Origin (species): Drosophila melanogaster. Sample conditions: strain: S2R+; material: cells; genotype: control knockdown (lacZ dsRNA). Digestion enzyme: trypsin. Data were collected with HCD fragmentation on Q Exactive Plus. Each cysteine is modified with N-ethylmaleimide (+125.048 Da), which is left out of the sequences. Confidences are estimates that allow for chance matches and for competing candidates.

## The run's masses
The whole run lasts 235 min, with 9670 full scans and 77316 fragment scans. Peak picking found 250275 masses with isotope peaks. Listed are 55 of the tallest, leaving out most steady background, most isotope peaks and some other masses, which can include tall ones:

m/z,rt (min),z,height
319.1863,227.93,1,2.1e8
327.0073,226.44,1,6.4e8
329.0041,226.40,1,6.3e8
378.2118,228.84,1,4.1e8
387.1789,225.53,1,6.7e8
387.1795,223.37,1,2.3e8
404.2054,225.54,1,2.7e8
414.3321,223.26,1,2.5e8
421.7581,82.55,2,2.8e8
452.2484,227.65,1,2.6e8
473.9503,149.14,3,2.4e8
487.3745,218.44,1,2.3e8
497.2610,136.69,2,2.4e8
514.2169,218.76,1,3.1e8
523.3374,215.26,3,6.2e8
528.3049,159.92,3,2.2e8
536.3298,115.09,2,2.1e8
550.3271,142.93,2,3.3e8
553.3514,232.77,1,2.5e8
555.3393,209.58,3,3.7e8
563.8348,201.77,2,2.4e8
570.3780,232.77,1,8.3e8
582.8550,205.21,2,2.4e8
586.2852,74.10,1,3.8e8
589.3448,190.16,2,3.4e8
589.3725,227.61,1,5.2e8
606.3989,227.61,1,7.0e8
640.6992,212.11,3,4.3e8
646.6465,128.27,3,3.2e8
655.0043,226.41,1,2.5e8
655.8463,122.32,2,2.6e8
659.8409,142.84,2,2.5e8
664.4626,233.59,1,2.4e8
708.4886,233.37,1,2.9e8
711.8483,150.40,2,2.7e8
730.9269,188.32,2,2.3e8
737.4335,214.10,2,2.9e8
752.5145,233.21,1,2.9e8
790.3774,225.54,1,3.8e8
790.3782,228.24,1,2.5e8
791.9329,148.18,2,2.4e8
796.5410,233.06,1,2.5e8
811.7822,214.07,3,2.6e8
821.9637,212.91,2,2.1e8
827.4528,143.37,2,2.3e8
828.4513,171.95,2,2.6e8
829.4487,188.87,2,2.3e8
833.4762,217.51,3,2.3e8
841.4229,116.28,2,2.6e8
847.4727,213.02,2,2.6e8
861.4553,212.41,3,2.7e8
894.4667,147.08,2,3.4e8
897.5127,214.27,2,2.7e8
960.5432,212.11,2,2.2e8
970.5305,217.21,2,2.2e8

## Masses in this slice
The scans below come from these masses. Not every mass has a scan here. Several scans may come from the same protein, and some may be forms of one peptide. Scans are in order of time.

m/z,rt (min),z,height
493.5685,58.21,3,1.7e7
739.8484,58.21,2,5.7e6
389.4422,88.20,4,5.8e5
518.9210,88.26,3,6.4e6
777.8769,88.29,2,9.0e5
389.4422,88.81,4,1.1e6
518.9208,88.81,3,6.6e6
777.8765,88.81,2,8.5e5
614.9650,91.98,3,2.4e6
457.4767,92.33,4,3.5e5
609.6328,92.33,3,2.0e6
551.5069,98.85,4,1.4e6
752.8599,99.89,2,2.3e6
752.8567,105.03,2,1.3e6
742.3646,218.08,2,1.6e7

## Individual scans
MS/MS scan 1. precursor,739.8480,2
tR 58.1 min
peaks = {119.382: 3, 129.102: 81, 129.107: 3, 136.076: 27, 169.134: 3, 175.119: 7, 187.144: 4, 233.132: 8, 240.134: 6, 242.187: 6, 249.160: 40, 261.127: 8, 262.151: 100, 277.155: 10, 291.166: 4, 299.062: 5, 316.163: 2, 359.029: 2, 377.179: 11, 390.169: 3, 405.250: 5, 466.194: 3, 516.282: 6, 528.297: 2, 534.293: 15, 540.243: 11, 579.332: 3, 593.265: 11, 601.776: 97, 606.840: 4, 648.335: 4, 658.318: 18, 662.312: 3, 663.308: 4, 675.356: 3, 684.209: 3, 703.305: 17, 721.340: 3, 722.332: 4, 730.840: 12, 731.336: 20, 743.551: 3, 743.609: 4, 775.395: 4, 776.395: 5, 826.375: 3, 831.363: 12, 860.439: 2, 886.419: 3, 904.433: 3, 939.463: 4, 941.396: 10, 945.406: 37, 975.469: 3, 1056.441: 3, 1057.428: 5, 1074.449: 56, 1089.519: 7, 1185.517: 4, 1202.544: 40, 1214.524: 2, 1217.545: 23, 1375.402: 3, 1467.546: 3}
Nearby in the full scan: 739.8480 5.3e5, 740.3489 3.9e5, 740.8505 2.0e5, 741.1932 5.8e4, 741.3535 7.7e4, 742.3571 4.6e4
What each peak is: 175.119 (y1), 262.151 (y2), 377.179 (y3), 540.243 (y4), 703.305 (y5), 831.363 (y6), 945.406 (y7), 1074.449 (y8), 1202.544 (y9), 601.776 (y9++), 658.318 (y10++), 277.155 (b2), 405.250 (b3), 534.293 (b4), 648.335 (b5), 776.395 (b6), 939.463 (b7), 1217.545 (b9), 1056.441 (y8-H2O), 1057.428 (y8-NH3), 1185.517 (y9-NH3), 593.265 (y9-NH3++), 516.282 (b4-H2O), 249.160 (a2), 730.840 (p-H2O++), 731.336 (p-NH3++), 242.187 (int LK), 136.076 (immonium Y)
Candidate: YLKENQYYDSR (99%)

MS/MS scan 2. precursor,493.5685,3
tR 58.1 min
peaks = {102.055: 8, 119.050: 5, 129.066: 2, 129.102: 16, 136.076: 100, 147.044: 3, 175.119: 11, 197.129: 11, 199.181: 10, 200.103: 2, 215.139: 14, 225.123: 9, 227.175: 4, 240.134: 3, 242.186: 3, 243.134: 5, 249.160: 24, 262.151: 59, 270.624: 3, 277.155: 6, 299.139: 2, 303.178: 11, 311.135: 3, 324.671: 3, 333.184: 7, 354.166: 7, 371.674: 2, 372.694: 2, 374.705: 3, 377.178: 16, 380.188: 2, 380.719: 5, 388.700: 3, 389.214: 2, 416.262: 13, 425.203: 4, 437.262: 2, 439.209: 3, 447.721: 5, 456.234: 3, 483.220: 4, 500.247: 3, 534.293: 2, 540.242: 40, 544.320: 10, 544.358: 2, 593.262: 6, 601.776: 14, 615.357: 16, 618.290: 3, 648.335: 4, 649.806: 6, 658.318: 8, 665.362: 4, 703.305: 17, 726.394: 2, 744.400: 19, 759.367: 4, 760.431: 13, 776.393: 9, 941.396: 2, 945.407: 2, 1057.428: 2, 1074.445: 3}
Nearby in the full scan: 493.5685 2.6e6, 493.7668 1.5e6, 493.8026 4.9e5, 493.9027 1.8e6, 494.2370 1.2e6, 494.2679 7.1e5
The same neutral mass as scan 1, at another charge and at about the same time. Recurring here: that scan's y2, y3, y4, y5, y7, y8, y9++ and y10++.
What each peak is: 175.119 (y1), 262.151 (y2), 377.178 (y3), 540.242 (y4), 270.624 (y4++), 703.305 (y5), 945.407 (y7), 1074.445 (y8), 601.776 (y9++), 658.318 (y10++), 277.155 (b2), 534.293 (b4), 648.335 (b5), 324.671 (b5++), 776.393 (b6), 388.700 (b6++), 1057.428 (y8-NH3), 593.262 (y9-NH3++), 649.806 (y10-NH3++), 759.367 (b6-NH3), 380.188 (b6-NH3++), 249.160 (a2), 242.186 (int LK), 500.247 (int KENQ), 102.055 (immonium E), 136.076 (immonium Y)
Candidate: YLKENQYYDSR (99%)
Probable second peptide in the scan: ELEAQIQR/2 at m/z 493.77, with 243.134 (b2), 303.178 (y2), 416.262 (y3), 544.320 (y4), 615.357 (y5), 744.400 (y6)

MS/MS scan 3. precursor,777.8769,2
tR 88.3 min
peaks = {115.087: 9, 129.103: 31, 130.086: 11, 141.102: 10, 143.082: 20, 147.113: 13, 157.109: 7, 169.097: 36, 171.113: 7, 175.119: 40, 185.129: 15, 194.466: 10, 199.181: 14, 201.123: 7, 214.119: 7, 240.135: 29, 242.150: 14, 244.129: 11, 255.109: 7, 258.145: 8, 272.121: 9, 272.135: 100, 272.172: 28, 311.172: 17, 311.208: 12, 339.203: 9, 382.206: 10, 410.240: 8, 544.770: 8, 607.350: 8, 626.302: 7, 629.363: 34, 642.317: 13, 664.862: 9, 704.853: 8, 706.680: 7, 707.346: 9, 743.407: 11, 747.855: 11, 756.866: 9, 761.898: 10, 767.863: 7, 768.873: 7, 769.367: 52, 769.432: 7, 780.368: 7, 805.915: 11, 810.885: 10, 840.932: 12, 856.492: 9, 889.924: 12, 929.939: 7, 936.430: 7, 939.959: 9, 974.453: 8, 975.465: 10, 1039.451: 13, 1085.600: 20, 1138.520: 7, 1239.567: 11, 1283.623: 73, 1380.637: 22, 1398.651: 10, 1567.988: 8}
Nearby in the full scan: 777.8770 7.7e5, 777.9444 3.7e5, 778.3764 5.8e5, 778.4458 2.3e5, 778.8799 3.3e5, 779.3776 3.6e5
What each peak is: 175.119 (y1), 936.430 (y7), 1283.623 (y10), 642.317 (y10++), 1398.651 (y11), 272.135 (b2), 544.770 (b9++), 626.302 (b10++), 1380.637 (b11), 157.109 (y1-H2O), 255.109 (b2-NH3), 768.873 (p-H2O++), 769.367 (p-NH3++)
Candidate: RDPHLACVAYER (99%)

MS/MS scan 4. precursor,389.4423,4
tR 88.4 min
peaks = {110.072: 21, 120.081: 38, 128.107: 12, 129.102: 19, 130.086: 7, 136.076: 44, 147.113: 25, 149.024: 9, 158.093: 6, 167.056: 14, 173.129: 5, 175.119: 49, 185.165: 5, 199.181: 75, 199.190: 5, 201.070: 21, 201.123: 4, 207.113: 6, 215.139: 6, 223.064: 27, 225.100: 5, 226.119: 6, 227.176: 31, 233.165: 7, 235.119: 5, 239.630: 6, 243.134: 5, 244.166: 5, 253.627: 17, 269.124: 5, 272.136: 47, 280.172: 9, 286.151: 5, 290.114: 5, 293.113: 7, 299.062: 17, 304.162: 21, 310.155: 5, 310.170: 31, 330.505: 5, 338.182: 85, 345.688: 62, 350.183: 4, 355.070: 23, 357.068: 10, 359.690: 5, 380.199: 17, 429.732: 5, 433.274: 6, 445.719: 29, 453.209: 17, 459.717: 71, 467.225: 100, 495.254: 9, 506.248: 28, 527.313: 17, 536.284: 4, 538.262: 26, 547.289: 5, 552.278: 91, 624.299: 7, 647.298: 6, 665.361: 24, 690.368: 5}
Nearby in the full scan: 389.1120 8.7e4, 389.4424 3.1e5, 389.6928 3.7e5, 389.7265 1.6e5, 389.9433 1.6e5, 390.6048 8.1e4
What each peak is: 175.119 (y1), 304.162 (y2), 467.225 (y3), 538.262 (y4), 272.136 (b2), 506.248 (b4), 253.627 (b4++), 310.170 (b5++), 207.113 (b5+++), 690.368 (b6), 345.688 (b6++), 459.717 (b7++), 158.093 (y1-NH3), 286.151 (y2-H2O), 235.119 (int PH), 293.113 (int YE), 647.298 (int PHLAC), 110.072 (immonium H), 136.076 (immonium Y)
Candidate: RDPHLACVAYER (99%)

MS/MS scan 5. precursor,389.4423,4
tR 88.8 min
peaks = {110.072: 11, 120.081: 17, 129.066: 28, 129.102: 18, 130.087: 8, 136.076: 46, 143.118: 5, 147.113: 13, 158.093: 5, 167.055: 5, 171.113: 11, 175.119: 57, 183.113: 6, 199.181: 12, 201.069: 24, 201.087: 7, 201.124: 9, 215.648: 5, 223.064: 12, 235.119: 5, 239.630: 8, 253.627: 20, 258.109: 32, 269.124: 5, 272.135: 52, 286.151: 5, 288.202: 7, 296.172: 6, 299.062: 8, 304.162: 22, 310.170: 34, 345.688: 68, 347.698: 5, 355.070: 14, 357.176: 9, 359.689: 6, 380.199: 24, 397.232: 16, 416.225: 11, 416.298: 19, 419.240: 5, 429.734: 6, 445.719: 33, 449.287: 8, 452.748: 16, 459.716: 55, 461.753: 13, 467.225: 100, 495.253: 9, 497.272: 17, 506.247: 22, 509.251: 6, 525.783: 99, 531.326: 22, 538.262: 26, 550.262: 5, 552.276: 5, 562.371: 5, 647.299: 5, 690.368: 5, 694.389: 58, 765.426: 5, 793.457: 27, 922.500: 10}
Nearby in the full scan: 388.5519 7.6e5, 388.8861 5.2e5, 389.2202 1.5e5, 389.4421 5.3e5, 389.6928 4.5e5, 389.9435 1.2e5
The same precursor as scan 4 and at about the same time. The peaks in common include that scan's b5++, b6, b6++, b7++, y1, y2, y3 and y4.
What each peak is: 175.119 (y1), 304.162 (y2), 467.225 (y3), 538.262 (y4), 272.135 (b2), 506.247 (b4), 253.627 (b4++), 310.170 (b5++), 690.368 (b6), 345.688 (b6++), 459.716 (b7++), 509.251 (b8++), 158.093 (y1-NH3), 286.151 (y2-H2O), 235.119 (int PH), 419.240 (int PHLA), 647.299 (int PHLAC), 110.072 (immonium H), 136.076 (immonium Y)
Candidate: RDPHLACVAYER (99%)
Probable second peptide in the scan: IGAEVYDKLR/3 at m/z 388.55, with 171.113 (b2), 288.202 (y2), 416.298 (y3), 531.326 (y4), 694.389 (y5), 793.457 (y6), 922.500 (y7)

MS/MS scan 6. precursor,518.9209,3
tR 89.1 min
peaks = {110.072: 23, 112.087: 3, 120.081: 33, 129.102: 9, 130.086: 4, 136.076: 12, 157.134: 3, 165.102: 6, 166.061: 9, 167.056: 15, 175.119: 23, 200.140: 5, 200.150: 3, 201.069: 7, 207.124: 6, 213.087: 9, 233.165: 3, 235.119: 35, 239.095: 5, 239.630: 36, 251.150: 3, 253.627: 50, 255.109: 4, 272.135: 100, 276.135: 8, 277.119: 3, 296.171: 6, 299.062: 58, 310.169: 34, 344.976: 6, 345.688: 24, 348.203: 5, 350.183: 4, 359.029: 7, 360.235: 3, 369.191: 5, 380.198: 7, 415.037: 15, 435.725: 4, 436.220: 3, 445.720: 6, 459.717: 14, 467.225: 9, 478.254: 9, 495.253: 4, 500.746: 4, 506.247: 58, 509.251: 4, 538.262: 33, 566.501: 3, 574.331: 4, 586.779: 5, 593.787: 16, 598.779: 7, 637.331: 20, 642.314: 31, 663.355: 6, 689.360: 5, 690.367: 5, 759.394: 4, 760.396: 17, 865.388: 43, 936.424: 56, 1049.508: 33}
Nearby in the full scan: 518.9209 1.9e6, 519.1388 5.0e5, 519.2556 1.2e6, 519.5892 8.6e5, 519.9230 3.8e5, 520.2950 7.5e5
Same neutral mass as scan 4, in a different charge state. The peaks in common include that scan's b4++, b5++, b6, b6++, b7++, y1, y3 and y4.
What each peak is: 175.119 (y1), 467.225 (y3), 538.262 (y4), 637.331 (y5), 865.388 (y6), 936.424 (y7), 1049.508 (y8), 593.787 (y9++), 642.314 (y10++), 272.135 (b2), 369.191 (b3), 506.247 (b4), 253.627 (b4++), 310.169 (b5++), 690.367 (b6), 345.688 (b6++), 459.717 (b7++), 509.251 (b8++), 255.109 (b2-NH3), 478.254 (a4), 207.124 (int PH-CO), 213.087 (int DP), 235.119 (int PH), 251.150 (int HL), 348.203 (int PHL), 110.072 (immonium H), 112.087 (immonium R-NH3), 136.076 (immonium Y)
Candidate: RDPHLACVAYER (99%)

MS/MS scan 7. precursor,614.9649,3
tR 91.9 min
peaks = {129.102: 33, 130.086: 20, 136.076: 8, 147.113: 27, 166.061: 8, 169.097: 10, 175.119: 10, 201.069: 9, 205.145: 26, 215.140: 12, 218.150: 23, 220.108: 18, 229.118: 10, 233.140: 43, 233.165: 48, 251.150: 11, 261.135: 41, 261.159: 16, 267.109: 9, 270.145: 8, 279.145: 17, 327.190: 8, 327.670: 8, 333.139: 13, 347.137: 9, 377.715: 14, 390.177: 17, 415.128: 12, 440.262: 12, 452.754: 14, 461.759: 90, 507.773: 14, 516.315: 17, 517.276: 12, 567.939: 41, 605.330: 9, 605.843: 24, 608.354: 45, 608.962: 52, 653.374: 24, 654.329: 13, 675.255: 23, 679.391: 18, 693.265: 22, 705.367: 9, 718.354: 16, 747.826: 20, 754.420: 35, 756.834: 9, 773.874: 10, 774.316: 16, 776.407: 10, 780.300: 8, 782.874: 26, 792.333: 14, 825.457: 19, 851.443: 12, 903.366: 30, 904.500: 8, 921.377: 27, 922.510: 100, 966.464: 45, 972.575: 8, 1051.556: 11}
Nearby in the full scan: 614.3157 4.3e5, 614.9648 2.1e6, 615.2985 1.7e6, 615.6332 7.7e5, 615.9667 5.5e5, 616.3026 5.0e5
What each peak is: 147.113 (y1), 218.150 (y2), 516.315 (y5), 653.374 (y6), 327.190 (y6++), 754.420 (y7), 377.715 (y7++), 825.457 (y8), 922.510 (y9), 461.759 (y9++), 1051.556 (y10), 718.354 (y13++), 782.874 (y14++), 567.939 (y15+++), 279.145 (b2), 693.265 (b5), 347.137 (b5++), 792.333 (b6), 921.377 (b7), 756.834 (b13++), 129.102 (y1-H2O), 130.086 (y1-NH3), 904.500 (y9-H2O), 452.754 (y9-H2O++), 517.276 (y10-H2O++), 773.874 (y14-H2O++), 261.135 (b2-H2O), 390.177 (b3-H2O), 675.255 (b5-H2O), 903.366 (b7-H2O), 747.826 (b13-H2O++), 251.150 (a2), 608.962 (p-H2O+++), 169.097 (int PA), 229.118 (int VE), 267.109 (int HE), 270.145 (int PAT), 415.128 (int EGC)
Candidate: (ac)-VHEGCVEPATHNALAK (85%); alternatively other (15%)

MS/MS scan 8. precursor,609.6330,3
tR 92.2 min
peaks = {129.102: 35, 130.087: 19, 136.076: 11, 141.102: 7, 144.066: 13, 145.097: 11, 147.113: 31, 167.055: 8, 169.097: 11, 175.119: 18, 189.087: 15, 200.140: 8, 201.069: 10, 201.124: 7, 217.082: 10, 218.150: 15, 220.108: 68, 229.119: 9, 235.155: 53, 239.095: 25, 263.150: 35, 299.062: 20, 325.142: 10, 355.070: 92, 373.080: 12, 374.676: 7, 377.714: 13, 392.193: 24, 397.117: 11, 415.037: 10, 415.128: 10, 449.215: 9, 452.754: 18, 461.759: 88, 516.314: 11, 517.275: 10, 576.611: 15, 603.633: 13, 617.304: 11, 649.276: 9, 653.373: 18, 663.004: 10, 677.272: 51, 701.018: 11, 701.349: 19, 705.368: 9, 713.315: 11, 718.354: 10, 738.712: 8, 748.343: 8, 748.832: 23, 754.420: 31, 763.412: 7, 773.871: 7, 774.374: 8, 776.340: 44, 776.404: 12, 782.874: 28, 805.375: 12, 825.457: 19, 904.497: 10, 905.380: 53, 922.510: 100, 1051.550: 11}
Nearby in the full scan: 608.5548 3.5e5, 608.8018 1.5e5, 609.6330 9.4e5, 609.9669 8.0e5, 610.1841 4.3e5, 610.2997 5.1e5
Compared with scan 7, the neutral mass is about 16.00 Da lighter. Shared peaks include that scan's y7, y7++, y8, y9, y9++, y10, y13++ and y14++. Moved by the same mass, divided by the ion's charge: scan 7's b2 to 263.150, b5 to 677.272, b6 to 776.340, b7 to 905.380, b13++ to 748.832.
What each peak is: 147.113 (y1), 218.150 (y2), 516.314 (y5), 653.373 (y6), 754.420 (y7), 377.714 (y7++), 825.457 (y8), 922.510 (y9), 461.759 (y9++), 1051.550 (y10), 718.354 (y13++), 782.874 (y14++), 263.150 (b2), 392.193 (b3), 449.215 (b4), 677.272 (b5), 776.340 (b6), 905.380 (b7), 713.315 (b12++), 748.832 (b13++), 805.375 (b14++), 129.102 (y1-H2O), 130.087 (y1-NH3), 200.140 (y2-H2O), 201.124 (y2-NH3), 904.497 (y9-H2O), 452.754 (y9-H2O++), 517.275 (y10-H2O++), 773.871 (y14-H2O++), 235.155 (a2), 649.276 (a5), 748.343 (a6), 603.633 (p-H2O+++), 141.102 (int PA-CO), 169.097 (int PA), 229.119 (int VE), 397.117 (int EGC-H2O), 415.128 (int EGC), 774.374 (y14-H2O++ M+1)
Candidate: (+26)-VHEGCVEPATHNALAK (85%); alternatively other (15%)

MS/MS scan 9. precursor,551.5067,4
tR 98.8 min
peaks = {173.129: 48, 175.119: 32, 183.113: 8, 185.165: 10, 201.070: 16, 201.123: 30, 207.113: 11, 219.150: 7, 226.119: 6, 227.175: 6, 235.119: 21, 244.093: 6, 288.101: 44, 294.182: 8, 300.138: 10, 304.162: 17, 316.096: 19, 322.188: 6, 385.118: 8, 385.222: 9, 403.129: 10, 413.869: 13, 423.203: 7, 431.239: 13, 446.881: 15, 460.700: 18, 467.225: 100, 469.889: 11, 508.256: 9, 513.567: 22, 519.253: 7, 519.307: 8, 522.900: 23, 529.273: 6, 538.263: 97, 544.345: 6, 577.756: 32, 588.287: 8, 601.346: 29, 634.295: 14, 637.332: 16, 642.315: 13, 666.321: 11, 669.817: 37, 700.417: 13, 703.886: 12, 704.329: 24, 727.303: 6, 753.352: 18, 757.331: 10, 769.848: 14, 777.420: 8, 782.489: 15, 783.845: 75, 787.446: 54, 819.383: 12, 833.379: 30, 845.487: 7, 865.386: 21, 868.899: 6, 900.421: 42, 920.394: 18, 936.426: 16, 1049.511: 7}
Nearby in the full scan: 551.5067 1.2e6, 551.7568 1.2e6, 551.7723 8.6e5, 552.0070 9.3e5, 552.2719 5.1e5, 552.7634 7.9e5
Against scan 6, the neutral mass is about 648.26 Da heavier. The peaks in common include scan 6's y1, y3, y4, y5, y6, y7, y8 and y10++. Moved by the same mass, divided by the ion's charge: that scan's b2 to 920.394 (b6 here), b4++ to 577.756 (b8++ here), b5++ to 634.295 (b9++ here), b6++ to 669.817 (b10++ here), b7++ to 783.845 (b11++ here).
What each peak is: 175.119 (y1), 304.162 (y2), 467.225 (y3), 538.263 (y4), 637.332 (y5), 865.386 (y6), 936.426 (y7), 1049.511 (y8), 642.315 (y10++), 920.394 (b6), 460.700 (b6++), 577.756 (b8++), 634.295 (b9++), 423.203 (b9+++), 669.817 (b10++), 446.881 (b10+++), 783.845 (b11++), 522.900 (b11+++), 833.379 (b12++), 868.899 (b13++), 235.119 (int PH), 322.188 (int HLA), 529.273 (int EKRD)
Candidate: YCEKRDPHLACVAYER (99%)
Probable second peptide in the scan: TVFSFGSNNK/2 at m/z 550.77, with 201.123 (b2), 519.253 (y5), 666.321 (y6), 753.352 (y7), 900.421 (y8)

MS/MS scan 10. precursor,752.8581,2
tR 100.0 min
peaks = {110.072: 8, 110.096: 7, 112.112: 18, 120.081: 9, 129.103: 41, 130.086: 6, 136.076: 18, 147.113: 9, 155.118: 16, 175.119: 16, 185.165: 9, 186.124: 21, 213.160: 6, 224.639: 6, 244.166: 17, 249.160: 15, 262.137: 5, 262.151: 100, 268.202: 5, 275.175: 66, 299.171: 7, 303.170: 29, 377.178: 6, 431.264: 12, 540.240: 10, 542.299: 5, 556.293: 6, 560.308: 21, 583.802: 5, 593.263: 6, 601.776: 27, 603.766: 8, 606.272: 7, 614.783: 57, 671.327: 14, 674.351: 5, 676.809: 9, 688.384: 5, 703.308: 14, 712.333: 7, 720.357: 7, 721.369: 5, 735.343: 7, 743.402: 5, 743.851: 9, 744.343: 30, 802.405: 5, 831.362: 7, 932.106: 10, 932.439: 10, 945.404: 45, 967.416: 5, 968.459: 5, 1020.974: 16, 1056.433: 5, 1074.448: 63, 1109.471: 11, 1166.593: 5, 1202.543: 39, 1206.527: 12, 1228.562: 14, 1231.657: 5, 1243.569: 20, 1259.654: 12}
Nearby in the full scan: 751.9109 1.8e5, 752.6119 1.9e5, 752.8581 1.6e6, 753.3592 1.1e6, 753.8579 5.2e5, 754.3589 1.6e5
What each peak is: 175.119 (y1), 262.151 (y2), 377.178 (y3), 540.240 (y4), 703.308 (y5), 831.362 (y6), 945.404 (y7), 1074.448 (y8), 1202.543 (y9), 601.776 (y9++), 303.170 (b2), 431.264 (b3), 560.308 (b4), 674.351 (b5), 802.405 (b6), 1243.569 (b9), 1056.433 (y8-H2O), 593.263 (y9-NH3++), 542.299 (b4-H2O), 275.175 (a2), 743.851 (p-H2O++), 744.343 (p-NH3++), 136.076 (immonium Y)
Candidate: (+26)-YLKENQYYDSR (35%); alternatively other (65%)

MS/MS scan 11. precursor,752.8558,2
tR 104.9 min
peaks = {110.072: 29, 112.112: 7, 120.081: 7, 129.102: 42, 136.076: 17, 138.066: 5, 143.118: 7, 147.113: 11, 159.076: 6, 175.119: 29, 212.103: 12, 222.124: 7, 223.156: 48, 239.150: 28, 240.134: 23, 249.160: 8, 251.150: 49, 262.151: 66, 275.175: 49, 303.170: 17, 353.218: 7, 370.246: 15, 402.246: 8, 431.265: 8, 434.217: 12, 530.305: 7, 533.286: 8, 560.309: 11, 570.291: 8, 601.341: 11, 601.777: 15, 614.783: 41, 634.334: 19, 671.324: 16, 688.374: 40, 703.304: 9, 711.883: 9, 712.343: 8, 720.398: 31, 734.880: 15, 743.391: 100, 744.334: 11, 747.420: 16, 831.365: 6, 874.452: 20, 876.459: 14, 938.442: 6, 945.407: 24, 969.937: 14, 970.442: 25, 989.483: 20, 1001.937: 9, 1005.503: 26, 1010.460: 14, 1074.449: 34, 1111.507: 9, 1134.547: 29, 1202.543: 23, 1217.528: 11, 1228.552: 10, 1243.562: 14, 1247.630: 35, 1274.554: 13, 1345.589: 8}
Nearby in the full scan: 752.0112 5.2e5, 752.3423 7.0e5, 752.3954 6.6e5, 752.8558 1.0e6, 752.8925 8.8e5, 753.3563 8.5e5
What each peak is: nothing assigned
Candidate: no peptide assigned

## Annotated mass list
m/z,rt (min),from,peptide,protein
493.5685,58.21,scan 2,YLKENQYYDSR,Chc
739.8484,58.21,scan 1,YLKENQYYDSR,Chc
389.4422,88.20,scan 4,RDPHLACVAYER,Chc
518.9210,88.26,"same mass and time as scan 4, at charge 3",RDPHLACVAYER,Chc
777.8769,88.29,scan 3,RDPHLACVAYER,Chc
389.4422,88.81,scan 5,RDPHLACVAYER,Chc
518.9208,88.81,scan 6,RDPHLACVAYER,Chc
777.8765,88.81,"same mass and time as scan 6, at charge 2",RDPHLACVAYER,Chc
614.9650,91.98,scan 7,(ac)-VHEGCVEPATHNALAK,Chc
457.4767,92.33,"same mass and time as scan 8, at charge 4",(+26)-VHEGCVEPATHNALAK,Chc
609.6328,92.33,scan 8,(+26)-VHEGCVEPATHNALAK,Chc
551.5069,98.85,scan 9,YCEKRDPHLACVAYER,Chc
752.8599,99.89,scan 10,(+26)-YLKENQYYDSR (only a guess),"Chc, if the peptide is right"
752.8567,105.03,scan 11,not assigned,-
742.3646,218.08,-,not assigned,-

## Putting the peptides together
- Scans 1, 2, 3, 4, 5, 6, 7, 8 and 9: 4 peptides of Clathrin heavy chain (Chc, P29742). These scans cover residues 867-882, 894-904 and 909-924 of its 1678 residues. Scan 10 may belong here too.